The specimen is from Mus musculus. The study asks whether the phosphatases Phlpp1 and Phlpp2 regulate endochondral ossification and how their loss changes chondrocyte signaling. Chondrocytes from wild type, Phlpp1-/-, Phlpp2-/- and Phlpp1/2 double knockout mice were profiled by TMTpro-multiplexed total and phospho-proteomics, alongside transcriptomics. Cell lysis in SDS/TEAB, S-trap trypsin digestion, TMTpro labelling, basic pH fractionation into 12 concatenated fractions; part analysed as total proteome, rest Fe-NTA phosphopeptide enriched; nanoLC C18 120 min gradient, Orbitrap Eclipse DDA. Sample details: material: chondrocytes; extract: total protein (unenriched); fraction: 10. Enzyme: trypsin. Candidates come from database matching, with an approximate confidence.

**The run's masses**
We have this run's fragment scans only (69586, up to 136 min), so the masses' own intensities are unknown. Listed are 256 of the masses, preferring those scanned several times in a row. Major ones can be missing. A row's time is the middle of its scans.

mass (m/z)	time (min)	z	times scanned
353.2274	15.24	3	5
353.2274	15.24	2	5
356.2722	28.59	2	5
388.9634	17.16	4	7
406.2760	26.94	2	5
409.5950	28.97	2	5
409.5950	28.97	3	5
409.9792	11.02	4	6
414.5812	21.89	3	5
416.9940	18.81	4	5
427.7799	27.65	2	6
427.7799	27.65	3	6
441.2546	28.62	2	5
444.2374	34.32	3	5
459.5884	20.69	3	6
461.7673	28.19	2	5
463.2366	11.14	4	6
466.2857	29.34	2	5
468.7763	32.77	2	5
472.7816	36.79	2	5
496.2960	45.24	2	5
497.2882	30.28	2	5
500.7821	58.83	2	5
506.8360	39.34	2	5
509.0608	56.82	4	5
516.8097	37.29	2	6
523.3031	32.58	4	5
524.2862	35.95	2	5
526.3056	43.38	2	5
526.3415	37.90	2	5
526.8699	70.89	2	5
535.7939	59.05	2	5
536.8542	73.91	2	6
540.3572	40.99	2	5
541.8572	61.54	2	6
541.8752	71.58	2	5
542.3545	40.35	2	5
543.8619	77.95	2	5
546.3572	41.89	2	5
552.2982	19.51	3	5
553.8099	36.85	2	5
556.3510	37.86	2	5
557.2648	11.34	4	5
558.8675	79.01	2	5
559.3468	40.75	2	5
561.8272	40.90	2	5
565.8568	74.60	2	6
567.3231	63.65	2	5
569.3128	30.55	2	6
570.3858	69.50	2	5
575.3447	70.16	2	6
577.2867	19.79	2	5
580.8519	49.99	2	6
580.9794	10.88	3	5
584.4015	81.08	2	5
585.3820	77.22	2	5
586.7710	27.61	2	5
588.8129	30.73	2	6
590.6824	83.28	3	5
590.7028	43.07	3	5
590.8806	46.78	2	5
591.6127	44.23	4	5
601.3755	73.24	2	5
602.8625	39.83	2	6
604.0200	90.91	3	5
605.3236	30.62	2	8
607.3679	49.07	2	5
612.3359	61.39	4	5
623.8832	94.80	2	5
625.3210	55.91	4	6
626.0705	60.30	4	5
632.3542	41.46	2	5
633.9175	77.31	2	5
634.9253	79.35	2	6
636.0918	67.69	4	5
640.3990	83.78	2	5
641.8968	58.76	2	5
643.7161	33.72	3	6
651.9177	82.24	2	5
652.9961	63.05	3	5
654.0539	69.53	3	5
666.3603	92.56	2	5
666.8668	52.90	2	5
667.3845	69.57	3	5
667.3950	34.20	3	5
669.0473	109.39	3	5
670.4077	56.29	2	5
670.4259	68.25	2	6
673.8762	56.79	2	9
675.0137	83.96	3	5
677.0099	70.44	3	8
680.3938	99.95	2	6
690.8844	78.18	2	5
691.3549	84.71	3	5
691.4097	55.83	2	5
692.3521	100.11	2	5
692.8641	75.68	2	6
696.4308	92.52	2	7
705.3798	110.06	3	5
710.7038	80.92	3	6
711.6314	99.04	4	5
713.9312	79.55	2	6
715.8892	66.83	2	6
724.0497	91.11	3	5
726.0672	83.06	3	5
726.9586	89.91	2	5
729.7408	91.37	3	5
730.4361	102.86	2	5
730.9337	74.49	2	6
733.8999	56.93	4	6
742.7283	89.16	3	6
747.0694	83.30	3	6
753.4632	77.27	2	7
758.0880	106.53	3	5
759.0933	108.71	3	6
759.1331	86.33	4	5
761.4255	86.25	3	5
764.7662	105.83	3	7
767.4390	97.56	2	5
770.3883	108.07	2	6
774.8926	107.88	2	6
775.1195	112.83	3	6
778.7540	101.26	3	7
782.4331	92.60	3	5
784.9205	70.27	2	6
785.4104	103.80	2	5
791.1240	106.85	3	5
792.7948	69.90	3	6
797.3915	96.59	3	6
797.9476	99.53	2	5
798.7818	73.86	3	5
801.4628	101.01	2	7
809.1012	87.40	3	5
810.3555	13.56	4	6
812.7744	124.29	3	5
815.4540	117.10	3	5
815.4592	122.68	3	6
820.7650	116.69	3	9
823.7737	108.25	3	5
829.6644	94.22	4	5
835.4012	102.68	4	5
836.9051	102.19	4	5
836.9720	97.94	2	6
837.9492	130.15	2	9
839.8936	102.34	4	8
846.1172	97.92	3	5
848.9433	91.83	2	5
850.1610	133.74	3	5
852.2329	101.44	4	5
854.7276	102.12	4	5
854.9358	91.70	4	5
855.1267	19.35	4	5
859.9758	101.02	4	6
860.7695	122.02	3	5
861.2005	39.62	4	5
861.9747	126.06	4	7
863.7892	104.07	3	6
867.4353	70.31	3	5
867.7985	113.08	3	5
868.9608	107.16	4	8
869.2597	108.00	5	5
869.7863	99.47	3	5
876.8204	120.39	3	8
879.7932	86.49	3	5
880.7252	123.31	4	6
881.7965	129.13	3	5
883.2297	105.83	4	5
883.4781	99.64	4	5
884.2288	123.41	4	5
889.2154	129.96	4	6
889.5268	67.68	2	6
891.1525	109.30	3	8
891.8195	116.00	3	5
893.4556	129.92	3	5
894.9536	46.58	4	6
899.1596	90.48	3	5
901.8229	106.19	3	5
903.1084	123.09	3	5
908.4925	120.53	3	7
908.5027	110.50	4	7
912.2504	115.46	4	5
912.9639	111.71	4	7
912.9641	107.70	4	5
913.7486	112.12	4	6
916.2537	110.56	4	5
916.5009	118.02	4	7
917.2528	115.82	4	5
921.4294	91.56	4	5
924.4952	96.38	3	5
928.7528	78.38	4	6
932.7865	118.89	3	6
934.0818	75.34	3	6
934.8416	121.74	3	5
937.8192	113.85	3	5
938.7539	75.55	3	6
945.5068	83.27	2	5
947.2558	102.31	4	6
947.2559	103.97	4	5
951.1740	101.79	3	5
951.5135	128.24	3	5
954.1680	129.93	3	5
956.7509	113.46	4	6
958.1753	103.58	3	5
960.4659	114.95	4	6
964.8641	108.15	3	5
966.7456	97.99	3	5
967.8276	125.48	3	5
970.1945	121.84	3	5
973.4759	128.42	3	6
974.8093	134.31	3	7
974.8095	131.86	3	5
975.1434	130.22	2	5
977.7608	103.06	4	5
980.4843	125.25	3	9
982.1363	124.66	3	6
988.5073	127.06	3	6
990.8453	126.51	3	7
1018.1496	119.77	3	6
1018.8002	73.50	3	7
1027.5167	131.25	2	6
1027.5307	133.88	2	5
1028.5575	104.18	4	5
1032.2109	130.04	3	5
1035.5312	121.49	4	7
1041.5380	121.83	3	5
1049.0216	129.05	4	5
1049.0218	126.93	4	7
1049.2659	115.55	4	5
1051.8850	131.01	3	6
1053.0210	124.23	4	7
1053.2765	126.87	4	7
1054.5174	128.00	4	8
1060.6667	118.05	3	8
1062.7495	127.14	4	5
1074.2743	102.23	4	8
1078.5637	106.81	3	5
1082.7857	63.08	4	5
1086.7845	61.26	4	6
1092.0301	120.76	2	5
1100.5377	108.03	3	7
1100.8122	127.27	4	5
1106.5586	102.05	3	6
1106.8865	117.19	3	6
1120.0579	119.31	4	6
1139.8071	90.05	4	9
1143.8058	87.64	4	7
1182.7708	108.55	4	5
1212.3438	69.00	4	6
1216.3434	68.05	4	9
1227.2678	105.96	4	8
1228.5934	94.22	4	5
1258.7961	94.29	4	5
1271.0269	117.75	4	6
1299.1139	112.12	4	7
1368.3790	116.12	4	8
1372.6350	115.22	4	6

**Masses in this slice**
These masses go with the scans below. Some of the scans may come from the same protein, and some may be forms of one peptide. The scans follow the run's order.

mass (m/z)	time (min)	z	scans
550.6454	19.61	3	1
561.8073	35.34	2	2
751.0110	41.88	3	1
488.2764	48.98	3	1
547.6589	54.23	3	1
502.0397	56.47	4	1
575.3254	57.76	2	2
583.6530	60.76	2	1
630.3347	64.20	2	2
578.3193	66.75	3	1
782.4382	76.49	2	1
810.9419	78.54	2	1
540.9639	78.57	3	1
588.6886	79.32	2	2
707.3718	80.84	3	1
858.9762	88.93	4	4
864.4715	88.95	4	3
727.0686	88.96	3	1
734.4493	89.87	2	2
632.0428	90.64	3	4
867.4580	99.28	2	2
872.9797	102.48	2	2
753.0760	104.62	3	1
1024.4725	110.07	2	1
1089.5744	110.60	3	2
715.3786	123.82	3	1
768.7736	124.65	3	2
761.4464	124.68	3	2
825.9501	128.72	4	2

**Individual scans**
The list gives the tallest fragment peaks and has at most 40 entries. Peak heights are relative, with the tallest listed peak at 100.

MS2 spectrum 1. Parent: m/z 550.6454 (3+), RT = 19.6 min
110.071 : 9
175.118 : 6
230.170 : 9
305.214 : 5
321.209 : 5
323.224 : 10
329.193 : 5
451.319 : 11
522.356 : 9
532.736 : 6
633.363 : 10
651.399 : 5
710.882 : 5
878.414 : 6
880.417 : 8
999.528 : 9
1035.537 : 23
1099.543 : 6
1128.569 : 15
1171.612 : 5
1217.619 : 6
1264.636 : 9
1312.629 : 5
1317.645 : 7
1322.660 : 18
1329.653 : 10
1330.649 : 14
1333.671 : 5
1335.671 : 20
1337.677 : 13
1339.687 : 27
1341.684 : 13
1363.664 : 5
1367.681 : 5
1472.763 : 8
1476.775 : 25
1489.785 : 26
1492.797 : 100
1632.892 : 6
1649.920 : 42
Fragment matches:
| m/z | ion |
|---|---|
| 451.32 | y1 |
| 522.36 | y2 |
| 651.40 | y3 |
| 633.36 | b3 |
| 999.53 | b6 |
| 1128.57 | b7 |
| 1649.92 | precursor |
| 110.07 | imm. H |
| 305.21 | whole tag |
Ranked matches:
* [+304.2071]-GRDQTHEAK[+304.2071], highly likely

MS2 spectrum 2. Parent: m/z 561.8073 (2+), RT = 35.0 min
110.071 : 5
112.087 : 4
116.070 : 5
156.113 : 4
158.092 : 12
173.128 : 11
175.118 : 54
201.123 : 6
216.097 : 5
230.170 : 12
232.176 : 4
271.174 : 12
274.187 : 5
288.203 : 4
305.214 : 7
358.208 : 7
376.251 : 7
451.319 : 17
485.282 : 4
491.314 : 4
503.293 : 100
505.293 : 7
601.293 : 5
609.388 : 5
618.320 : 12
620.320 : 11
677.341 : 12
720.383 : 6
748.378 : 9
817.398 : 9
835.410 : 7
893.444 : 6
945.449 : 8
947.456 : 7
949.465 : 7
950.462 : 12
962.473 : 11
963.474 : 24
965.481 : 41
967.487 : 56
Fragment matches:
| m/z | ion |
|---|---|
| 175.12 | y1 |
| 288.20 | y2 |
| 503.29 | y5 |
| 618.32 | y6 |
| 376.25 | b1 |
| 505.29 | b2 |
| 620.32 | b3 |
| 677.34 | b4 |
| 748.38 | b5 |
| 835.41 | b6 |
| 158.09 | y1-17 |
| 271.17 | y2-17 |
| 358.21 | y3-17 |
| 485.28 | y5-18 |
| 601.29 | y6-17 |
| 817.40 | b6-18 |
| 720.38 | a5 |
| 173.13 | internal SL-28 |
| 201.12 | internal SL |
| 216.10 | internal GAS |
| 112.09 | imm. R-17 |
| 305.21 | whole tag |
Ranked matches:
* [+304.2071]-AEDGASLR, almost certain

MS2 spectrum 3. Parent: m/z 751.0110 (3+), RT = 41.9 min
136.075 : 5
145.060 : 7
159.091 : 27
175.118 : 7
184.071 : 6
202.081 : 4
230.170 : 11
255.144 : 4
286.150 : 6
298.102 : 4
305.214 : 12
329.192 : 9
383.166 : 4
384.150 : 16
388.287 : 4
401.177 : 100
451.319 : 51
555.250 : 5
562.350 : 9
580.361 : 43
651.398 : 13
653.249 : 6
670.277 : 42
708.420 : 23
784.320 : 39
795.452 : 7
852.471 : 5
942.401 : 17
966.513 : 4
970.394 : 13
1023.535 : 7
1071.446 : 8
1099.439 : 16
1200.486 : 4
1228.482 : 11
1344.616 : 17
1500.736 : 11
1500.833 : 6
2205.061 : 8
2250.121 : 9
Fragment matches:
| m/z | ion |
|---|---|
| 451.32 | y1 |
| 580.36 | y2 |
| 651.40 | y3 |
| 708.42 | y4 |
| 795.45 | y5 |
| 852.47 | y6 |
| 966.51 | y8 |
| 1023.54 | y9 |
| 286.15 | b2 |
| 401.18 | b3 |
| 555.25 | b5 |
| 670.28 | b6 |
| 784.32 | b7 |
| 970.39 | b8 |
| 1099.44 | b9 |
| 1228.48 | b10 |
| 562.35 | y2-18 |
| 383.17 | b3-18 |
| 384.15 | b3-17 |
| 653.25 | b6-17 |
| 942.40 | a8 |
| 1071.45 | a9 |
| 1200.49 | a10 |
| 145.06 | internal GS |
| 184.07 | internal GGS-18 |
| 202.08 | internal GGS |
| 159.09 | imm. W |
| 305.21 | whole tag |
Ranked matches:
* REDPGDNWEEGGGGSGAEK[+304.2071], almost certain

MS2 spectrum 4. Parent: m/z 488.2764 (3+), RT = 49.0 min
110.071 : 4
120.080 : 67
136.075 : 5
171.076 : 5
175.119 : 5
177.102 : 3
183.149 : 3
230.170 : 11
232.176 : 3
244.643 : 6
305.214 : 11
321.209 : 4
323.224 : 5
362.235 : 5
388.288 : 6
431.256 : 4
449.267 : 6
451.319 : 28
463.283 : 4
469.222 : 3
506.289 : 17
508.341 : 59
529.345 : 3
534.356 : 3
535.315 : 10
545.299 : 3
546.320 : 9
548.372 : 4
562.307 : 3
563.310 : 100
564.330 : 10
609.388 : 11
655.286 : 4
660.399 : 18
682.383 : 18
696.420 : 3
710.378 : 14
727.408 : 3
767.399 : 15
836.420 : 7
Fragment matches:
| m/z | ion |
|---|---|
| 451.32 | y1 |
| 508.34 | y2 |
| 609.39 | y3 |
| 696.42 | y4 |
| 362.24 | b1 |
| 449.27 | b2 |
| 506.29 | b3 |
| 563.31 | b4 |
| 710.38 | b5 |
| 767.40 | b6 |
| 431.26 | b2-18 |
| 545.30 | b4-18 |
| 836.42 | b7-18 |
| 535.32 | a4 |
| 682.38 | a5 |
| 120.08 | imm. F |
| 305.21 | whole tag |
Ranked matches:
* [+304.2071]-GSGGFGSTGK[+304.2071], almost certain

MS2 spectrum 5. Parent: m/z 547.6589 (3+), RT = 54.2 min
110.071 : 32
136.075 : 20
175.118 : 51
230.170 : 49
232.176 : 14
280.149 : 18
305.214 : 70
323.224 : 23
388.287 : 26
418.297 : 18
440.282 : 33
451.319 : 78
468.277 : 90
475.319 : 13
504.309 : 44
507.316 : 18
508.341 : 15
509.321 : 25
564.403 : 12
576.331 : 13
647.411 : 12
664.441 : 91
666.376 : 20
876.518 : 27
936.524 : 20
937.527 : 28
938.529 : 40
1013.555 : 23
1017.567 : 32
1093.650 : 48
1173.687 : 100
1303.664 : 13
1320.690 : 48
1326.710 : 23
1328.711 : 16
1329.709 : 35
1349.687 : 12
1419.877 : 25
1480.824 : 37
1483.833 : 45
Fragment matches:
| m/z | ion |
|---|---|
| 175.12 | y1 |
| 664.44 | y3 |
| 876.52 | y5 |
| 1173.69 | y8 |
| 468.28 | b1 |
| 666.38 | b3 |
| 647.41 | y3-17 |
| 440.28 | a1 |
| 136.08 | imm. Y |
| 305.21 | whole tag |
Ranked matches:
* [+304.2071]-YPTVPDGK[+304.2071]R, almost certain

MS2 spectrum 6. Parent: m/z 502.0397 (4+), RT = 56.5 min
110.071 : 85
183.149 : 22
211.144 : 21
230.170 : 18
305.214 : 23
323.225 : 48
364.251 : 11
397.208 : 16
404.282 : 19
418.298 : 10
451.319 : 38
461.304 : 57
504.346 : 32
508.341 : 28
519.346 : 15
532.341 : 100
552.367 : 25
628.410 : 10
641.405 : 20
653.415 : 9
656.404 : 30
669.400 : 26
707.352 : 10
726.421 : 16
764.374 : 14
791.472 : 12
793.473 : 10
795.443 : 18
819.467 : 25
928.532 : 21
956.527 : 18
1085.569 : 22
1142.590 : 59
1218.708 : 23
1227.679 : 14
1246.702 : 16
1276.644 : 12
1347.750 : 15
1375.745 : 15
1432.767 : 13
Fragment matches:
| m/z | ion |
|---|---|
| 451.32 | y1 |
| 552.37 | y2 |
| 653.42 | y3 |
| 418.30 | b1 |
| 519.35 | b2 |
| 656.40 | b3 |
| 819.47 | b4 |
| 956.53 | b5 |
| 1085.57 | b6 |
| 1142.59 | b7 |
| 628.41 | a3 |
| 791.47 | a4 |
| 928.53 | a5 |
| 397.21 | internal EGLP |
| 110.07 | imm. H |
| 305.21 | whole tag |
Ranked matches:
* [+304.2071]-LTHYHEGLPTTK[+304.2071], almost certain

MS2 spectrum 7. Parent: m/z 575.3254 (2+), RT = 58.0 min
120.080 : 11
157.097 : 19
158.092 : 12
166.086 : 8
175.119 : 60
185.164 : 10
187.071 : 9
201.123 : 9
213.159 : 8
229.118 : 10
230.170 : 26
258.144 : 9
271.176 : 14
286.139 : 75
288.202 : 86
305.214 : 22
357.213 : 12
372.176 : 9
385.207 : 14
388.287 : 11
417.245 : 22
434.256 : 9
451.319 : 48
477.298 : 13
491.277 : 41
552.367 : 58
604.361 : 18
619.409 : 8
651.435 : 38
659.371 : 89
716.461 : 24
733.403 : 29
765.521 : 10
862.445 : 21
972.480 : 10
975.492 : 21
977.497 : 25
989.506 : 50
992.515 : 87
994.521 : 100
Fragment matches:
| m/z | ion |
|---|---|
| 175.12 | y1 |
| 288.20 | y2 |
| 417.25 | y3 |
| 659.37 | y5 |
| 491.28 | b2 |
| 604.36 | b3 |
| 733.40 | b4 |
| 862.45 | b5 |
| 158.09 | y1-17 |
| 271.18 | y2-17 |
| 372.18 | internal IEE |
| 305.21 | whole tag |
Ranked matches:
* [+304.2071]-ADIEEIR, almost certain

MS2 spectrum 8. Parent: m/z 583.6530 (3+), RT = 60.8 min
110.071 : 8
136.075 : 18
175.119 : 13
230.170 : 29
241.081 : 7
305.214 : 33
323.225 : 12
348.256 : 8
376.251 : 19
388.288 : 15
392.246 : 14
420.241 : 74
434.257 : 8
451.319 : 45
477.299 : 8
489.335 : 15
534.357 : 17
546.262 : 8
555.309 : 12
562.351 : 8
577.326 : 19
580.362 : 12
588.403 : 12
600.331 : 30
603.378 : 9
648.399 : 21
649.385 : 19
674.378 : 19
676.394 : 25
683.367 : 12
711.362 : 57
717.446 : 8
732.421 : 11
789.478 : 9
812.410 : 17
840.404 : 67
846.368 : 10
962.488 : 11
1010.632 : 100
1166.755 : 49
Fragment matches:
| m/z | ion |
|---|---|
| 175.12 | y1 |
| 962.49 | y10 |
| 392.25 | b1 |
| 674.38 | b4 |
| 600.33 | b3-17 |
| 305.21 | whole tag |
Ranked matches:
* [+304.2071]-SPQGLGASTAEISAR, highly likely

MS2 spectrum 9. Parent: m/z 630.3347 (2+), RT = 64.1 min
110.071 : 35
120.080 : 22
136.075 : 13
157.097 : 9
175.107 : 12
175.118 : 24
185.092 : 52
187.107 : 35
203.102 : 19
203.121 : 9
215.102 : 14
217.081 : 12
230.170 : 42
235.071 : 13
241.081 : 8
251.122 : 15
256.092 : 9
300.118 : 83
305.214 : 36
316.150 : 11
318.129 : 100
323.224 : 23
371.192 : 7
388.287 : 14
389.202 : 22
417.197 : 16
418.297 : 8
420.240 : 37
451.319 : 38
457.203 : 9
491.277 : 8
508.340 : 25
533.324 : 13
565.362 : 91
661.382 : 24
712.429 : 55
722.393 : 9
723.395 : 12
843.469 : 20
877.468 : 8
Fragment matches:
| m/z | ion |
|---|---|
| 451.32 | y1 |
| 508.34 | y2 |
| 565.36 | y3 |
| 712.43 | y4 |
| 843.47 | y5 |
| 203.10 | b2 |
| 318.13 | b3 |
| 417.20 | b4 |
| 185.09 | b2-18 |
| 300.12 | b3-18 |
| 175.11 | a2 |
| 389.20 | a4 |
| 187.11 | internal DV-28 |
| 215.10 | internal DV |
| 217.08 | internal TD |
| 316.15 | internal TDV |
| 120.08 | imm. F |
| 305.21 | whole tag |
Ranked matches:
* TTDVMFGGK[+304.2071], almost certain

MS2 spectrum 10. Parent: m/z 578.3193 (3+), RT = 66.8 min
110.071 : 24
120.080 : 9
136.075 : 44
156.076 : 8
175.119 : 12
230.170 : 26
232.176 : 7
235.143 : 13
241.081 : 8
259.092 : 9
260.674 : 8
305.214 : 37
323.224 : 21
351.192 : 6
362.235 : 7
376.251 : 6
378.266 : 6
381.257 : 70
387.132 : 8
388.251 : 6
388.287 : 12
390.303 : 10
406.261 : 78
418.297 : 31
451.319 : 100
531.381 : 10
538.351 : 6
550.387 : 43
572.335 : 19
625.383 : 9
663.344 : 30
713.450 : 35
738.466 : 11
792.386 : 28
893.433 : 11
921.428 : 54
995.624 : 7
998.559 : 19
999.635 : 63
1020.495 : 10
Fragment matches:
| m/z | ion |
|---|---|
| 451.32 | y1 |
| 550.39 | y2 |
| 713.45 | y3 |
| 406.26 | b1 |
| 663.34 | b3 |
| 792.39 | b4 |
| 921.43 | b5 |
| 1020.50 | b6 |
| 378.27 | a1 |
| 893.43 | a5 |
| 241.08 | internal EE-18 |
| 259.09 | internal EE |
| 387.13 | internal PC[+57.0215]E |
| 136.08 | imm. Y |
| 305.21 | whole tag |
Ranked matches:
* [+304.2071]-TPC[+57.0215]EEVYVK[+304.2071], almost certain

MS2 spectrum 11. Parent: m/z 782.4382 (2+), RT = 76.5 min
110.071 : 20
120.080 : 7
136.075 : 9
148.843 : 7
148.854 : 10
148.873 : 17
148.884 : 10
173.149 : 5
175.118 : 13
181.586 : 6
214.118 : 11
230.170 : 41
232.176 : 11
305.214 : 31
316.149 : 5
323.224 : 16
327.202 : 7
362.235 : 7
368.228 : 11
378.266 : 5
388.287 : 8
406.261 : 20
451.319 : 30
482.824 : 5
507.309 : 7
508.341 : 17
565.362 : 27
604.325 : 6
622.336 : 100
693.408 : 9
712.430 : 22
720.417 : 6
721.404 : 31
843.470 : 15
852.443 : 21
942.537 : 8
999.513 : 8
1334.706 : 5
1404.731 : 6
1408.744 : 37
Relative to scan 9, this peptide measures about 304.21 Da heavier. The peaks in common include that scan's y1, y2, y3, y4 and y5. Shifted by that mass: scan 9's b2 to 507.31, b3 to 622.34, b4 to 721.40.
Fragment matches:
| m/z | ion |
|---|---|
| 451.32 | y1 |
| 508.34 | y2 |
| 565.36 | y3 |
| 712.43 | y4 |
| 843.47 | y5 |
| 942.54 | y6 |
| 406.26 | b1 |
| 507.31 | b2 |
| 622.34 | b3 |
| 721.40 | b4 |
| 852.44 | b5 |
| 999.51 | b6 |
| 604.33 | b3-18 |
| 378.27 | a1 |
| 693.41 | a4 |
| 316.15 | internal TDV |
| 120.08 | imm. F |
| 305.21 | whole tag |
Ranked matches:
* [+304.2071]-TTDVMFGGK[+304.2071], almost certain

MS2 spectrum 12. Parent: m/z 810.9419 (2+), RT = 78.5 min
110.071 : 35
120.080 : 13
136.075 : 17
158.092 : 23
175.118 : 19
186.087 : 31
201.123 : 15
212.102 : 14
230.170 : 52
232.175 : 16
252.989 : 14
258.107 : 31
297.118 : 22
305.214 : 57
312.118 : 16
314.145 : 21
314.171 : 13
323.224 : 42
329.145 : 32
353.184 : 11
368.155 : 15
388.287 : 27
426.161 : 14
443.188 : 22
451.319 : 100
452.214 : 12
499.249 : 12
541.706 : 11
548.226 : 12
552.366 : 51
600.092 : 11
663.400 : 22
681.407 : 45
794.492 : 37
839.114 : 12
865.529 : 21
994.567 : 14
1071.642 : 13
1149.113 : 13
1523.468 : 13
Fragment matches:
| m/z | ion |
|---|---|
| 451.32 | y1 |
| 552.37 | y2 |
| 681.41 | y3 |
| 794.49 | y4 |
| 865.53 | y5 |
| 994.57 | y6 |
| 186.09 | b2 |
| 314.15 | b3 |
| 443.19 | b4 |
| 663.40 | y3-18 |
| 297.12 | b3-17 |
| 426.16 | b4-17 |
| 158.09 | a2 |
| 258.11 | internal QE |
| 314.17 | internal EAL |
| 329.15 | internal AQE |
| 305.21 | whole tag |
Ranked matches:
* NAQEALEAIETK[+304.2071], almost certain

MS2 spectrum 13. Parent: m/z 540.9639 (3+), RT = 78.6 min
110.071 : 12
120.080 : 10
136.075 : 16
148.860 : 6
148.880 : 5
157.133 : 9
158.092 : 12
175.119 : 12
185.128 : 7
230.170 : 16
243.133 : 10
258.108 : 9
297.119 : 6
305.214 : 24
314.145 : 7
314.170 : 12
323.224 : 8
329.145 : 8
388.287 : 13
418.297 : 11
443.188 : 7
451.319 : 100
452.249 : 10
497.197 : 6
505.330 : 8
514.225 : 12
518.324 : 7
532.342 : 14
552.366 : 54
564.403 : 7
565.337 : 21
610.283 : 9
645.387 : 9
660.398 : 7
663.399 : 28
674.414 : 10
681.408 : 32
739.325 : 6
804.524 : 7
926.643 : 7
Same neutral mass as scan 12, in a different charge state and at about the same time. Shared peaks include scan 12's b3, b4, y1, y2 and y3.
Fragment matches:
| m/z | ion |
|---|---|
| 451.32 | y1 |
| 552.37 | y2 |
| 681.41 | y3 |
| 314.15 | b3 |
| 443.19 | b4 |
| 514.23 | b5 |
| 663.40 | y3-18 |
| 297.12 | b3-17 |
| 497.20 | b5-17 |
| 610.28 | b6-17 |
| 739.33 | b7-17 |
| 158.09 | a2 |
| 157.13 | internal AL-28 |
| 185.13 | internal AL |
| 243.13 | internal LE |
| 258.11 | internal QE |
| 314.17 | internal EAL |
| 329.15 | internal AQE |
| 305.21 | whole tag |
Ranked matches:
* NAQEALEAIETK[+304.2071], almost certain

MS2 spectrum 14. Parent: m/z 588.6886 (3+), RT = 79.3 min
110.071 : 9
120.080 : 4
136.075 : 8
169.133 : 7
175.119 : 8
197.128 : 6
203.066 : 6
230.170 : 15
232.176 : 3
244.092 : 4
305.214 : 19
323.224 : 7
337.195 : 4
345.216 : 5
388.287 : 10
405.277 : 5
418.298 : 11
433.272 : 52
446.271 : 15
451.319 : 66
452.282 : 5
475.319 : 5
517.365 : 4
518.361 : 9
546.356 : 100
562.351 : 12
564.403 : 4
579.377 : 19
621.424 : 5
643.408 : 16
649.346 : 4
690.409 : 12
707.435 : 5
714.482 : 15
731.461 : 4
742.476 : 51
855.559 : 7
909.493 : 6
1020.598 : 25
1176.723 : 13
Fragment matches:
| m/z | ion |
|---|---|
| 451.32 | y1 |
| 579.38 | y2 |
| 707.44 | y3 |
| 909.49 | y5 |
| 433.27 | b1 |
| 546.36 | b2 |
| 643.41 | b3 |
| 742.48 | b4 |
| 855.56 | b5 |
| 562.35 | y2-17 |
| 690.41 | y3-17 |
| 405.28 | a1 |
| 518.36 | a2 |
| 714.48 | a4 |
| 169.13 | internal PV-28 |
| 197.13 | internal PV |
| 203.07 | internal SD |
| 244.09 | internal DQ |
| 305.21 | whole tag |
Ranked matches:
* [+304.2071]-QLPVLSDQQK[+304.2071], almost certain

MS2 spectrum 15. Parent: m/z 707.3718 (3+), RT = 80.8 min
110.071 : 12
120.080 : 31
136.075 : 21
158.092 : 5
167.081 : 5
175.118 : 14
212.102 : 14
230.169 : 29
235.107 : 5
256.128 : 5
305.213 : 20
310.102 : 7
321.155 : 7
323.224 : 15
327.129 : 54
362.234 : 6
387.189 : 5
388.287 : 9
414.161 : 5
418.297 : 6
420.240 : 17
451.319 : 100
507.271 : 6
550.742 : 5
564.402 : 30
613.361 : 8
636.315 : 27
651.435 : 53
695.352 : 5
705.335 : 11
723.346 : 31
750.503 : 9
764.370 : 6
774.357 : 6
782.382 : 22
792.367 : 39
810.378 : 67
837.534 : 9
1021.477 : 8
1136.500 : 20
Fragment matches:
| m/z | ion |
|---|---|
| 451.32 | y1 |
| 564.40 | y2 |
| 651.44 | y3 |
| 750.50 | y4 |
| 837.53 | y5 |
| 420.24 | b1 |
| 507.27 | b2 |
| 636.32 | b3 |
| 723.35 | b4 |
| 810.38 | b5 |
| 1021.48 | b7 |
| 1136.50 | b8 |
| 705.34 | b4-18 |
| 792.37 | b5-18 |
| 695.35 | a4 |
| 782.38 | a5 |
| 212.10 | internal PN |
| 235.11 | internal FS |
| 327.13 | internal PND |
| 414.16 | internal SPND |
| 120.08 | imm. F |
| 305.21 | whole tag |
Ranked matches:
* [+304.2071]-DSESSPNDFSVSLK[+304.2071], almost certain

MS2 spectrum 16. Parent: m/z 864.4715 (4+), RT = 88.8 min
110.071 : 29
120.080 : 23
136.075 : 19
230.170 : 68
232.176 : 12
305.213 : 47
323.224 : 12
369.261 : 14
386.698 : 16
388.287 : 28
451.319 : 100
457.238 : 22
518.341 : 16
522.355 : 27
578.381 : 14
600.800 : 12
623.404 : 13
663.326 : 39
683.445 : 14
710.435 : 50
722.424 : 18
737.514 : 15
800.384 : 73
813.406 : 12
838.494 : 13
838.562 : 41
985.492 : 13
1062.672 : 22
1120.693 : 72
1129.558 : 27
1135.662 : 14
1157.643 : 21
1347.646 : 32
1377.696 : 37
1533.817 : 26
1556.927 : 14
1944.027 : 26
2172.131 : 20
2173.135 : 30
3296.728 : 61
Fragment matches:
| m/z | ion |
|---|---|
| 451.32 | y1 |
| 522.36 | y2 |
| 623.40 | y3 |
| 710.44 | y4 |
| 838.49 | y5 |
| 1135.66 | y8 |
| 737.51 | b1 |
| 369.26 | b1^2 |
| 838.56 | b2 |
| 1120.69 | b5 |
| 722.42 | b8^2 |
| 1556.93 | b9 |
| 1944.03 | b12 |
| 2173.14 | b14 |
| 120.08 | imm. F |
| 136.08 | imm. Y |
| 305.21 | whole tag |
Ranked matches:
* [+304.2071]-K[+304.2071]TPQGPPEIYSDTQFPSLQSTAK[+304.2071] with a sodium ion in place of a proton (+21.982 Da) (unlocalised), highly likely

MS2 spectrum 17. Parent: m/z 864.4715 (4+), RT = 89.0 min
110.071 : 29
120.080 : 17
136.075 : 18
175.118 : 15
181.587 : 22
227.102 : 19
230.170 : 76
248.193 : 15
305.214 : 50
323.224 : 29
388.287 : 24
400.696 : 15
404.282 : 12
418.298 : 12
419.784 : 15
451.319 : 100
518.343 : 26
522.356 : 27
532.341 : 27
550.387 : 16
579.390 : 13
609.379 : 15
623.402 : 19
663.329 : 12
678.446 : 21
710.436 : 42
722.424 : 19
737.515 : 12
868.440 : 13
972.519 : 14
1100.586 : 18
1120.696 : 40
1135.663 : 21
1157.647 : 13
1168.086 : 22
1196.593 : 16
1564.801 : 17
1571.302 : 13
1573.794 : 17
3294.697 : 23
Same precursor as scan 16 and at about the same time. Recurring here: that scan's b1, b5, b8^2, y1, y2, y3, y4 and y8.
Fragment matches:
| m/z | ion |
|---|---|
| 451.32 | y1 |
| 522.36 | y2 |
| 623.40 | y3 |
| 710.44 | y4 |
| 1135.66 | y8 |
| 868.44 | y13^2 |
| 1168.09 | y18^2 |
| 1196.59 | y19^2 |
| 737.52 | b1 |
| 419.78 | b2^2 |
| 532.34 | b4^2 |
| 1120.70 | b5 |
| 609.38 | b6^2 |
| 722.42 | b8^2 |
| 972.52 | b12^2 |
| 227.10 | internal PE |
| 120.08 | imm. F |
| 136.08 | imm. Y |
| 305.21 | whole tag |
Ranked matches:
* [+304.2071]-K[+304.2071]TPQGPPEIYSDTQFPSLQSTAK[+304.2071] plus a sodium ion in place of a proton (+21.982 Da), site not determined, highly likely

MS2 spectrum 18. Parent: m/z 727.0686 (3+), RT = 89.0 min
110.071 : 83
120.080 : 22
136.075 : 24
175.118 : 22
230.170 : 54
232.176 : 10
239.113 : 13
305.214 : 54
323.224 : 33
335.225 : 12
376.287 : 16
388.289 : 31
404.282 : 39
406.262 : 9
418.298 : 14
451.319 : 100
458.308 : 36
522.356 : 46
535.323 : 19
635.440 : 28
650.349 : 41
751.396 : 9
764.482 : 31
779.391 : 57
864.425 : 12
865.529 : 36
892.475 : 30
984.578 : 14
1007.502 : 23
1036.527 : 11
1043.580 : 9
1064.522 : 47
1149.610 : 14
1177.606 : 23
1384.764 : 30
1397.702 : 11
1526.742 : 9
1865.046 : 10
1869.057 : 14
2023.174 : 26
Fragment matches:
| m/z | ion |
|---|---|
| 451.32 | y1 |
| 522.36 | y2 |
| 635.44 | y3 |
| 764.48 | y4 |
| 865.53 | y5 |
| 404.28 | b1 |
| 535.32 | b2 |
| 650.35 | b3 |
| 779.39 | b4 |
| 892.48 | b5 |
| 1007.50 | b6 |
| 1064.52 | b7 |
| 1177.61 | b8 |
| 984.58 | y6-18 |
| 1397.70 | b10-18 |
| 1526.74 | b11-18 |
| 376.29 | a1 |
| 751.40 | a4 |
| 1036.53 | a7 |
| 1149.61 | a8 |
| 239.11 | internal HT |
| 110.07 | imm. H |
| 305.21 | whole tag |
Ranked matches:
* [+304.2071]-VMDELN[+0.9840]GLHTELAK[+304.2071], almost certain

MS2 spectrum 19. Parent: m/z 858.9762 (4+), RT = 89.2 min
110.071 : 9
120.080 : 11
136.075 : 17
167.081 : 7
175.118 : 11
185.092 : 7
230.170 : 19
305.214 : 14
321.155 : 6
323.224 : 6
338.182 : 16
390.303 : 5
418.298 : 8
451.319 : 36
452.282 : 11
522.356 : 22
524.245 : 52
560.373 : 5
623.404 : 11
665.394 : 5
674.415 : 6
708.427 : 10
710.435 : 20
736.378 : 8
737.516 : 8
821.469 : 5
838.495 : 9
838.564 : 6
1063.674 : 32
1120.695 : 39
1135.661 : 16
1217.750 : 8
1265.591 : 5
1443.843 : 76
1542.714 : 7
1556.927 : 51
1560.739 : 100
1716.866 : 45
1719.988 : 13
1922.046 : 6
Against scan 16, the neutral mass is about 21.98 Da lighter. Shared peaks include that scan's b5, b9, y1, y2, y3, y4, y5 and y8. Shifted by that mass: scan 16's b12 to 1922.05.
Fragment matches:
| m/z | ion |
|---|---|
| 451.32 | y1 |
| 522.36 | y2 |
| 623.40 | y3 |
| 710.44 | y4 |
| 838.50 | y5 |
| 1135.66 | y8 |
| 737.52 | b1 |
| 838.56 | b2 |
| 1063.67 | b4 |
| 1120.70 | b5 |
| 1217.75 | b6 |
| 1443.84 | b8 |
| 1556.93 | b9 |
| 1719.99 | b10 |
| 1922.05 | b12 |
| 821.47 | y5-17 |
| 167.08 | internal PS-18 |
| 185.09 | internal PS |
| 120.08 | imm. F |
| 136.08 | imm. Y |
| 305.21 | whole tag |
Ranked matches:
* [+304.2071]-K[+304.2071]TPQGPPEIYSDTQFPSLQSTAK[+304.2071], almost certain

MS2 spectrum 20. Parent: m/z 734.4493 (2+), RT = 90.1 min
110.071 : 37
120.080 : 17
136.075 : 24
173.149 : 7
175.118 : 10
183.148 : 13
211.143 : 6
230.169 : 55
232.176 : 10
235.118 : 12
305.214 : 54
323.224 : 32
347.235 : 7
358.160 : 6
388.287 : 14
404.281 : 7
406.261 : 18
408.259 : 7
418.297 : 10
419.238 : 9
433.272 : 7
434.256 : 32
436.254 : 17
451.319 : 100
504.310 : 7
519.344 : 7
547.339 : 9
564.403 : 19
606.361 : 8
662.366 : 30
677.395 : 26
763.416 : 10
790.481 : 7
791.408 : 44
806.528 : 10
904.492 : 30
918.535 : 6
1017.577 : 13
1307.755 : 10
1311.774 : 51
Fragment matches:
| m/z | ion |
|---|---|
| 451.32 | y1 |
| 564.40 | y2 |
| 806.53 | y4 |
| 434.26 | b1 |
| 547.34 | b2 |
| 662.37 | b3 |
| 791.41 | b4 |
| 904.49 | b5 |
| 1017.58 | b6 |
| 406.26 | a1 |
| 519.34 | a2 |
| 763.42 | a4 |
| 358.16 | internal LDE |
| 305.21 | whole tag |
Ranked matches:
* [+304.2071]-ELDELLK[+304.2071], about even
* [+304.2071]-EIDELIK[+304.2071], about even
* [+304.2071]-ELDEIIK[+304.2071], less likely
The I/L forms fit the peaks equally well.

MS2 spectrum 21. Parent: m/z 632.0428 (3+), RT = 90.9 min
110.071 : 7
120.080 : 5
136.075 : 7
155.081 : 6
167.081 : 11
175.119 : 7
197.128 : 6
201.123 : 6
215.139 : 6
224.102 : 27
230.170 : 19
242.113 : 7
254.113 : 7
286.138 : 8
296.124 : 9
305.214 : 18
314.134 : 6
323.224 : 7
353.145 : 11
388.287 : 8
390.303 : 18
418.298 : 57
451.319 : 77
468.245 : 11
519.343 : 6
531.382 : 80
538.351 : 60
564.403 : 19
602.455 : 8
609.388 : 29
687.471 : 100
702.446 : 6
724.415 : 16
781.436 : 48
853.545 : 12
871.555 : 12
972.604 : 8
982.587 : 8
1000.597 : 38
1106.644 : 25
Fragment matches:
| m/z | ion |
|---|---|
| 451.32 | y1 |
| 538.35 | y2 |
| 609.39 | y3 |
| 724.42 | y4 |
| 781.44 | y5 |
| 418.30 | b1 |
| 531.38 | b2 |
| 687.47 | b4 |
| 871.56 | b6 |
| 1000.60 | b7 |
| 853.55 | b6-18 |
| 982.59 | b7-18 |
| 390.30 | a1 |
| 602.46 | a3 |
| 972.60 | a7 |
| 155.08 | internal GP |
| 224.10 | internal GPS-18 |
| 242.11 | internal GPS |
| 286.14 | internal IGD |
| 296.12 | internal PSE-18 |
| 314.13 | internal PSE |
| 305.21 | whole tag |
Ranked matches:
* [+304.2071]-ILVGPSEIGDASK[+304.2071], almost certain

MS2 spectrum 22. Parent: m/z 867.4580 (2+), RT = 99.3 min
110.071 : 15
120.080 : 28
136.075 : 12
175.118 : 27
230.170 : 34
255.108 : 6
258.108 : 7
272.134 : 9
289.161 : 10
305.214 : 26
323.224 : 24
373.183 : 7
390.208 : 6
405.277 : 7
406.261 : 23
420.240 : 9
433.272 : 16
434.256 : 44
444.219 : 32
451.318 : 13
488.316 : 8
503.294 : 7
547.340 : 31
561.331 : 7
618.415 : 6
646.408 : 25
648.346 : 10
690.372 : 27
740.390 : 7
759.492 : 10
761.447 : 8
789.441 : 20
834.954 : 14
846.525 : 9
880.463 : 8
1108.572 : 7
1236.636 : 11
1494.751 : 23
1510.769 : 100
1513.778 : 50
Fragment matches:
| m/z | ion |
|---|---|
| 175.12 | y1 |
| 289.16 | y2 |
| 390.21 | y3 |
| 503.29 | y4 |
| 433.27 | b1 |
| 561.33 | b2 |
| 690.37 | b3 |
| 789.44 | b4 |
| 272.13 | y2-17 |
| 373.18 | y3-17 |
| 880.46 | y7-64 |
| 1108.57 | y9-64 |
| 1236.64 | y10-64 |
| 405.28 | a1 |
| 761.45 | a4 |
| 834.95 | precursor-64^2 |
| 120.08 | imm. F |
| 305.21 | whole tag |
Ranked matches:
* [+304.2071]-QQEVFM[+15.9949]FLTNR via the M+1 peak, almost certain

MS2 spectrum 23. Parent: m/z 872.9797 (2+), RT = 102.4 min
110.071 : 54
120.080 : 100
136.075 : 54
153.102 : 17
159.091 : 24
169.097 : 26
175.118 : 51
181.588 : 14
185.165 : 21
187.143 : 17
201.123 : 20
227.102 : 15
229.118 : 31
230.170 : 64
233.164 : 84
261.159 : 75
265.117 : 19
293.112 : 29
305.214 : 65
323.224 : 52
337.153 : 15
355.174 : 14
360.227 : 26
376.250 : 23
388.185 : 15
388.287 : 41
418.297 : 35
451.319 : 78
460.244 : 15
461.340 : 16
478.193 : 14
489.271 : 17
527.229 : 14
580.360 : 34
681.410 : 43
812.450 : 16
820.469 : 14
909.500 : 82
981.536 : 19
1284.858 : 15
Fragment matches:
| m/z | ion |
|---|---|
| 451.32 | y1 |
| 580.36 | y2 |
| 681.41 | y3 |
| 812.45 | y4 |
| 909.50 | y5 |
| 261.16 | b2 |
| 360.23 | b3 |
| 489.27 | b4 |
| 233.16 | a2 |
| 169.10 | internal AP |
| 201.12 | internal VE-28 |
| 229.12 | internal VE |
| 265.12 | internal EY-28 |
| 293.11 | internal EY |
| 120.08 | imm. F |
| 136.08 | imm. Y |
| 305.21 | whole tag |
Ranked matches:
* FLVEYIAPMTEK[+304.2071], almost certain

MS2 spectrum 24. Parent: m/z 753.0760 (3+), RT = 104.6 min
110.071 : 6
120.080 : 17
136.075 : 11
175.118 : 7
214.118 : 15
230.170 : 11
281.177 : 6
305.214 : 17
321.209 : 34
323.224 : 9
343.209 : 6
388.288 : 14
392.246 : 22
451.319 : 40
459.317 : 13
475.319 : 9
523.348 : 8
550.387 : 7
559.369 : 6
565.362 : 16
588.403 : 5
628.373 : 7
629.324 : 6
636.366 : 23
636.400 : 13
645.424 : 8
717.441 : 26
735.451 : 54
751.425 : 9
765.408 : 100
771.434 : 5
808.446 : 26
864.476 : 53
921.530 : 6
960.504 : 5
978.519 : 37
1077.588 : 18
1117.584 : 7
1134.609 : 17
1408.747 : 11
Fragment matches:
| m/z | ion |
|---|---|
| 451.32 | y1 |
| 565.36 | y2 |
| 636.40 | y3 |
| 751.43 | y4 |
| 808.45 | y5 |
| 921.53 | y6 |
| 392.25 | b1 |
| 636.37 | b3 |
| 765.41 | b4 |
| 864.48 | b5 |
| 978.52 | b6 |
| 1077.59 | b7 |
| 1134.61 | b8 |
| 960.50 | b6-18 |
| 1117.58 | b8-17 |
| 214.12 | internal VN |
| 120.08 | imm. F |
| 305.21 | whole tag |
Ranked matches:
* [+304.2071]-SPFEVNVGMALGDANK[+304.2071], almost certain

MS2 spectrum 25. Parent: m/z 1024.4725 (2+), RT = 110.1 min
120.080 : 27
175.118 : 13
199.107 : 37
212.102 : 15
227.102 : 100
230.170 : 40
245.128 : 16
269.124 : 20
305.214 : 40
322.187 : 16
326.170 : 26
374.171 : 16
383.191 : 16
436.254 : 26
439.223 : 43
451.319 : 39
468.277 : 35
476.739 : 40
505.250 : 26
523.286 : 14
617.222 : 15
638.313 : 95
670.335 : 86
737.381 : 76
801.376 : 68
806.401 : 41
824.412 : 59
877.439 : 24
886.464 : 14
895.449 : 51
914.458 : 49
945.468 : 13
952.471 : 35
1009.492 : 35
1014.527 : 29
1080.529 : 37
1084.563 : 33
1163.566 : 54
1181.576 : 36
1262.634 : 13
Fragment matches:
| m/z | ion |
|---|---|
| 175.12 | y1 |
| 322.19 | y2 |
| 617.22 | b5 |
| 120.08 | imm. F |
Ranked matches:
* [+42.0106]-MDEQALLGLNPNADSDFR, about even
Apparently also in the isolation window: [+304.2071]-YSDMIVAAIQAEK[+304.2071] (2+, m/z 1024.07): y1 451.32, b3 670.34, b4 801.38, b5 914.46, b7 1084.56

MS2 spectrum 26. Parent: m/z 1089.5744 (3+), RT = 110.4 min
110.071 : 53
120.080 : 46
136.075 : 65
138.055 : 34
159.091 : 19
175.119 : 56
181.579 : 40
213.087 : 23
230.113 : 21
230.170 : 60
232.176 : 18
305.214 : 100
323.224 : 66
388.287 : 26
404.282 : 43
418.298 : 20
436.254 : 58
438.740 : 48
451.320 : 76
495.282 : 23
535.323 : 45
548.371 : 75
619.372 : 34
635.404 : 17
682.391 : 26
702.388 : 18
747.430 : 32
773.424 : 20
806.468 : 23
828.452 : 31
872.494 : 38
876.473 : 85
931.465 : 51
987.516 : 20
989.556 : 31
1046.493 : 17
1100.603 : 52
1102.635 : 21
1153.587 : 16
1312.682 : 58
Fragment matches:
| m/z | ion |
|---|---|
| 175.12 | y1 |
| 702.39 | y6 |
| 773.42 | y7 |
| 872.49 | y8 |
| 987.52 | y9 |
| 1100.60 | y10 |
| 1312.68 | y12 |
| 404.28 | b1 |
| 619.37 | b3 |
| 747.43 | b4 |
| 876.47 | b5 |
| 989.56 | b6 |
| 1102.64 | b7 |
| 136.08 | imm. Y |
| 305.21 | whole tag |
Ranked matches:
* [+304.2071]-VSQQELLSVSESVYTPDIDVATAQINR, almost certain

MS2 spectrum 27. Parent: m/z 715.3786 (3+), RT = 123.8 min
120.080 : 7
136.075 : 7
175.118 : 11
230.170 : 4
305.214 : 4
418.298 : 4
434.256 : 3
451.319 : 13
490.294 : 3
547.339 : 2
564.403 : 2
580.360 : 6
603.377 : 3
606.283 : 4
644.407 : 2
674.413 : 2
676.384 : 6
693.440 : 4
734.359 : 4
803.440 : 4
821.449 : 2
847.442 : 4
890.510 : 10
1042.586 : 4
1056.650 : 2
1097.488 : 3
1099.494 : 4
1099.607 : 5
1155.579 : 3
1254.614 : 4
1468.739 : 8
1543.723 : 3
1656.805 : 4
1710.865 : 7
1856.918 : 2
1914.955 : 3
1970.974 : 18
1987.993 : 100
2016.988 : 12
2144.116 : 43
Fragment matches:
| m/z | ion |
|---|---|
| 175.12 | y1 |
| 890.51 | y8 |
| 1155.58 | y10 |
| 1468.74 | y13 |
| 1710.87 | y15 |
| 434.26 | b1 |
| 547.34 | b2 |
| 676.38 | b3 |
| 1254.61 | b8 |
| 1543.72 | b11 |
| 1656.81 | b12 |
| 1856.92 | b14 |
| 2144.12 | precursor |
| 305.21 | whole tag |
Ranked matches:
* [+304.2071]-EIEIAEQDMSALISLR with a sodium ion in place of a proton (+21.982 Da) (unlocalised), highly likely

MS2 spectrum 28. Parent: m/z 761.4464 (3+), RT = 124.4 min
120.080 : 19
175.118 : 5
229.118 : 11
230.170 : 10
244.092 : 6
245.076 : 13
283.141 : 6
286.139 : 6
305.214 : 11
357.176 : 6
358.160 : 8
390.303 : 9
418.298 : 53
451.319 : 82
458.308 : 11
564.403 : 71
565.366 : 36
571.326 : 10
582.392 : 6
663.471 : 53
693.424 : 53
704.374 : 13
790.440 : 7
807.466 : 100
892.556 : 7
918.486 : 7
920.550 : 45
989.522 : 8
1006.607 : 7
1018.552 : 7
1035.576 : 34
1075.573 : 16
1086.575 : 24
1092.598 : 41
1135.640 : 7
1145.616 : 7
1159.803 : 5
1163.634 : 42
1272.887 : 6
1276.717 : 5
Fragment matches:
| m/z | ion |
|---|---|
| 451.32 | y1 |
| 564.40 | y2 |
| 663.47 | y3 |
| 1006.61 | y6 |
| 418.30 | b1 |
| 565.37 | b2 |
| 693.42 | b3 |
| 807.47 | b4 |
| 920.55 | b5 |
| 1035.58 | b6 |
| 1092.60 | b7 |
| 1163.63 | b8 |
| 1276.72 | b9 |
| 790.44 | b4-17 |
| 1018.55 | b6-17 |
| 1075.57 | b7-17 |
| 1145.62 | b8-18 |
| 390.30 | a1 |
| 892.56 | a5 |
| 1135.64 | a8 |
| 229.12 | internal LD |
| 244.09 | internal DGA |
| 245.08 | internal DE |
| 286.14 | internal LDG |
| 357.18 | internal LDGA |
| 358.16 | internal LDE |
| 120.08 | imm. F |
| 305.21 | whole tag |
Ranked matches:
* [+304.2071]-IFQNLDGALDEVVLK[+304.2071], almost certain

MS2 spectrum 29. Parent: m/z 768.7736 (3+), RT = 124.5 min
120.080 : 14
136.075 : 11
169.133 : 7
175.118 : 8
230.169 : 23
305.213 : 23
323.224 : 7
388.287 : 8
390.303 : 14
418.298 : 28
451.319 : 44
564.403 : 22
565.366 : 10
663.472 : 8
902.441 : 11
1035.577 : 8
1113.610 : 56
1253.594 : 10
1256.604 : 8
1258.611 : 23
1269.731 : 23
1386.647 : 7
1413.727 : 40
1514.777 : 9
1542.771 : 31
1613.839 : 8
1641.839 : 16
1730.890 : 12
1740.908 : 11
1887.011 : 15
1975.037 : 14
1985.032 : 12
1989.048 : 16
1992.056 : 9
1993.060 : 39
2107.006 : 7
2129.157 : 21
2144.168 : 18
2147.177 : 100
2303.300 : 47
Fragment matches: nothing assigned
Ranked matches: unidentified

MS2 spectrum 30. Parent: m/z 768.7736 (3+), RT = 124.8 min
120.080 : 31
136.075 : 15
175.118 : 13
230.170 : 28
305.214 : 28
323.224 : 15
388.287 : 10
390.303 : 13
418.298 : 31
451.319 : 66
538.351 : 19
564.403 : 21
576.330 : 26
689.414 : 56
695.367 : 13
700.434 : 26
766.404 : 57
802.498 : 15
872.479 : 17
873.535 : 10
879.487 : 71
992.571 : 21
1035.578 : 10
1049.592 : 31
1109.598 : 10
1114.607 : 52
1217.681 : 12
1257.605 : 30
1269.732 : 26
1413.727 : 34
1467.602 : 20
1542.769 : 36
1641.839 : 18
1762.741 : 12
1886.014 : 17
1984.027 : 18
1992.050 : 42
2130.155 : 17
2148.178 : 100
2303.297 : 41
Against scan 28, the neutral mass is about 21.98 Da heavier. Shared peaks include scan 28's b1, b6, y1 and y2.
Fragment matches:
| m/z | ion |
|---|---|
| 451.32 | y1 |
| 564.40 | y2 |
| 1269.73 | y9 |
| 418.30 | b1 |
| 1035.58 | b6 |
| 1413.73 | b10 |
| 1542.77 | b11 |
| 1641.84 | b12 |
| 390.30 | a1 |
| 120.08 | imm. F |
| 305.21 | whole tag |
Ranked matches:
* [+304.2071]-IFQNLDGALDEVVLK[+304.2071] plus a sodium ion in place of a proton (+21.982 Da), site not determined, highly likely

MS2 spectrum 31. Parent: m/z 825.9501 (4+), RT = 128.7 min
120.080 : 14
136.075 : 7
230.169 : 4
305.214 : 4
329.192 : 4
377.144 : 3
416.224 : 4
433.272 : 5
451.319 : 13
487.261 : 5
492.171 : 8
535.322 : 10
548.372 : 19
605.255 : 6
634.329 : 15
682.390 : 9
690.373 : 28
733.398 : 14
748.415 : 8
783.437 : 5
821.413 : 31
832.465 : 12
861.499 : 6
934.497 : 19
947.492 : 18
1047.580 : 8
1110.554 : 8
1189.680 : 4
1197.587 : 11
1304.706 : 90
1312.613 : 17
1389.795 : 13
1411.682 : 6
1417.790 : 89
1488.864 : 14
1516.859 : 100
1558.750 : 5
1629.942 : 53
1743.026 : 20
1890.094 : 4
Fragment matches:
| m/z | ion |
|---|---|
| 329.19 | y3 |
| 416.22 | y4 |
| 487.26 | y5 |
| 634.33 | y6 |
| 733.40 | y7 |
| 832.47 | y8 |
| 947.49 | y9 |
| 1110.55 | y10 |
| 1197.59 | y11 |
| 1312.61 | y12 |
| 1411.68 | y13 |
| 1558.75 | y14 |
| 1189.68 | b5 |
| 1304.71 | b6 |
| 1417.79 | b7 |
| 1516.86 | b8 |
| 1629.94 | b9 |
| 1743.03 | b10 |
| 1890.09 | b11 |
| 1389.80 | a7 |
| 1488.86 | a8 |
| 748.42 | internal ADK[+304.2071]E |
| 120.08 | imm. F |
| 136.08 | imm. Y |
| 305.21 | whole tag |
Ranked matches:
* [+304.2071]-HADK[+304.2071]EDLVILFVDSYDVVFASGPR, almost certain

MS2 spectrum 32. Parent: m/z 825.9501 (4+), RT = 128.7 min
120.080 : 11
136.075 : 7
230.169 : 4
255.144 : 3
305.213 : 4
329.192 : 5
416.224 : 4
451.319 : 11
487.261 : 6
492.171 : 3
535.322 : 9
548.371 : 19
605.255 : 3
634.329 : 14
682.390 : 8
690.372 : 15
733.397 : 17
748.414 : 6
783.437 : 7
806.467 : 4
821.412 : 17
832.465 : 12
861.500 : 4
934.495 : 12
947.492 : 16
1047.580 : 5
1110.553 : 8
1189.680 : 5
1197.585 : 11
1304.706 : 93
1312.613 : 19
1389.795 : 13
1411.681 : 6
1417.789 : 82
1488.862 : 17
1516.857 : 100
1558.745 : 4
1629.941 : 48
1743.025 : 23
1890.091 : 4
The same precursor as scan 31 and at about the same time. The peaks in common include scan 31's y7, y8, y9, y10, y11, y12, y13 and y14.
Fragment matches:
| m/z | ion |
|---|---|
| 329.19 | y3 |
| 416.22 | y4 |
| 487.26 | y5 |
| 634.33 | y6 |
| 733.40 | y7 |
| 832.47 | y8 |
| 947.49 | y9 |
| 1110.55 | y10 |
| 1197.59 | y11 |
| 1312.61 | y12 |
| 1411.68 | y13 |
| 1558.75 | y14 |
| 1189.68 | b5 |
| 1304.71 | b6 |
| 1417.79 | b7 |
| 1516.86 | b8 |
| 1629.94 | b9 |
| 1743.03 | b10 |
| 1890.09 | b11 |
| 255.14 | y2-17 |
| 806.47 | b9-18^2 |
| 1389.80 | a7 |
| 1488.86 | a8 |
| 748.41 | internal ADK[+304.2071]E |
| 120.08 | imm. F |
| 136.08 | imm. Y |
| 305.21 | whole tag |
Ranked matches:
* [+304.2071]-HADK[+304.2071]EDLVILFVDSYDVVFASGPR, almost certain

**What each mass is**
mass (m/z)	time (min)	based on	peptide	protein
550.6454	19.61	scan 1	[+304.2071]-GRDQTHEAK[+304.2071]	Thoc5
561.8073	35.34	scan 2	[+304.2071]-AEDGASLR	Dut
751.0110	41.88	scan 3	REDPGDNWEEGGGGSGAEK[+304.2071]	Cdv3
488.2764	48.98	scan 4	[+304.2071]-GSGGFGSTGK[+304.2071]	Dut
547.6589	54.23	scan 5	[+304.2071]-YPTVPDGK[+304.2071]R	Plod1
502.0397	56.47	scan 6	[+304.2071]-LTHYHEGLPTTK[+304.2071]	Plod1
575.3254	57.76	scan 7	[+304.2071]-ADIEEIR	Nucb2
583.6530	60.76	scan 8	[+304.2071]-SPQGLGASTAEISAR	Ptprd
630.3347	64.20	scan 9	TTDVMFGGK[+304.2071]	Ahcyl1
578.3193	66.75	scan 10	[+304.2071]-TPC[+57.0215]EEVYVK[+304.2071]	Flnc
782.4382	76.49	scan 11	[+304.2071]-TTDVMFGGK[+304.2071]	Ahcyl1
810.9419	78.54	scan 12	NAQEALEAIETK[+304.2071]	Xpot
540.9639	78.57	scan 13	NAQEALEAIETK[+304.2071]	Xpot
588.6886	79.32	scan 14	[+304.2071]-QLPVLSDQQK[+304.2071]	Xpot
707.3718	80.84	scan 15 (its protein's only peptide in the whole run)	[+304.2071]-DSESSPNDFSVSLK[+304.2071]	Nck1 (rests on one peptide)
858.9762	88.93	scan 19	[+304.2071]-K[+304.2071]TPQGPPEIYSDTQFPSLQSTAK[+304.2071]	Cdv3
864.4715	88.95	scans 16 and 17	[+304.2071]-K[+304.2071]TPQGPPEIYSDTQFPSLQSTAK[+304.2071] plus a sodium ion in place of a proton (+21.982 Da), site not determined	Cdv3
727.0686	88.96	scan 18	[+304.2071]-VMDELN[+0.9840]GLHTELAK[+304.2071]	Appl2
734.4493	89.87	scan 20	[+304.2071]-ELDELLK[+304.2071] (I or L uncertain)	Ptprd (or a close relative)
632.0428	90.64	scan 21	[+304.2071]-ILVGPSEIGDASK[+304.2071]	Flnc
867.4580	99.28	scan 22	[+304.2071]-QQEVFM[+15.9949]FLTNR via the M+1 peak	Plod1
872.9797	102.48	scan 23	FLVEYIAPMTEK[+304.2071]	Plod1
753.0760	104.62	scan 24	[+304.2071]-SPFEVNVGMALGDANK[+304.2071]	Flnc
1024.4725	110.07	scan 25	[+42.0106]-MDEQALLGLNPNADSDFR (uncertain)	Xpot, if the peptide is right
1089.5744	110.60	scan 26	[+304.2071]-VSQQELLSVSESVYTPDIDVATAQINR	Appl2
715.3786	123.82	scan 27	[+304.2071]-EIEIAEQDMSALISLR with a sodium ion in place of a proton (+21.982 Da) (unlocalised)	Ahcyl1
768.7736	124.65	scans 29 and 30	[+304.2071]-IFQNLDGALDEVVLK[+304.2071] + a sodium ion in place of a proton (+21.982 Da) (site open)	Plod1
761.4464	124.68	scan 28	[+304.2071]-IFQNLDGALDEVVLK[+304.2071]	Plod1
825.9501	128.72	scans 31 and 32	[+304.2071]-HADK[+304.2071]EDLVILFVDSYDVVFASGPR	Plod1

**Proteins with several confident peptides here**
- Scans 2 and 4: 2 peptides of Deoxyuridine 5'-triphosphate nucleotidohydrolase (Dut, Q9CQ43). These scans cover residues 18-25 and 152-161 of its 162 residues.
- Scans 3, 16, 17 and 19: 2 peptides of Protein CDV3 (Cdv3, Q4VAA2). These scans cover residues 141-159 and 204-226 of its 281 residues.
- Scans 5, 6, 22, 23, 28, 30, 31 and 32: 6 peptides of Procollagen-lysine,2-oxoglutarate 5-dioxygenase 1 (Plod1, Q9R0E2). These scans cover residues 89-112, 143-151, 207-221, 490-500, 616-627 and 705-716 of its 728 residues.
- Scans 8 and 20: 2 peptides of Receptor-type tyrosine-protein phosphatase delta (Ptprd, Q64487). These scans cover residues 589-603 and 1165-1171 of its 1912 residues. 1 of the peptides could also come from a close relative.
- Scans 9, 11 and 27: 2 peptides of S-adenosylhomocysteine hydrolase-like protein 1 (Ahcyl1, Q80SW1). These scans cover residues 119-134 and 304-312 of its 530 residues.
- Scans 10, 21 and 24: 3 peptides of Filamin-C (Flnc, Q8VHX6). These scans cover residues 363-378, 2032-2044 and 2678-2686 of its 2726 residues.
- Scans 12, 13 and 14: 2 peptides of Exportin-T (Xpot, Q9CRT8). These scans cover residues 318-329 and 361-370 of its 963 residues. Scan 25 may belong here too.
- Scans 18 and 26: 2 peptides of DCC-interacting protein 13-beta (Appl2, Q8K3G9). These scans cover residues 92-105 and 249-275 of its 662 residues.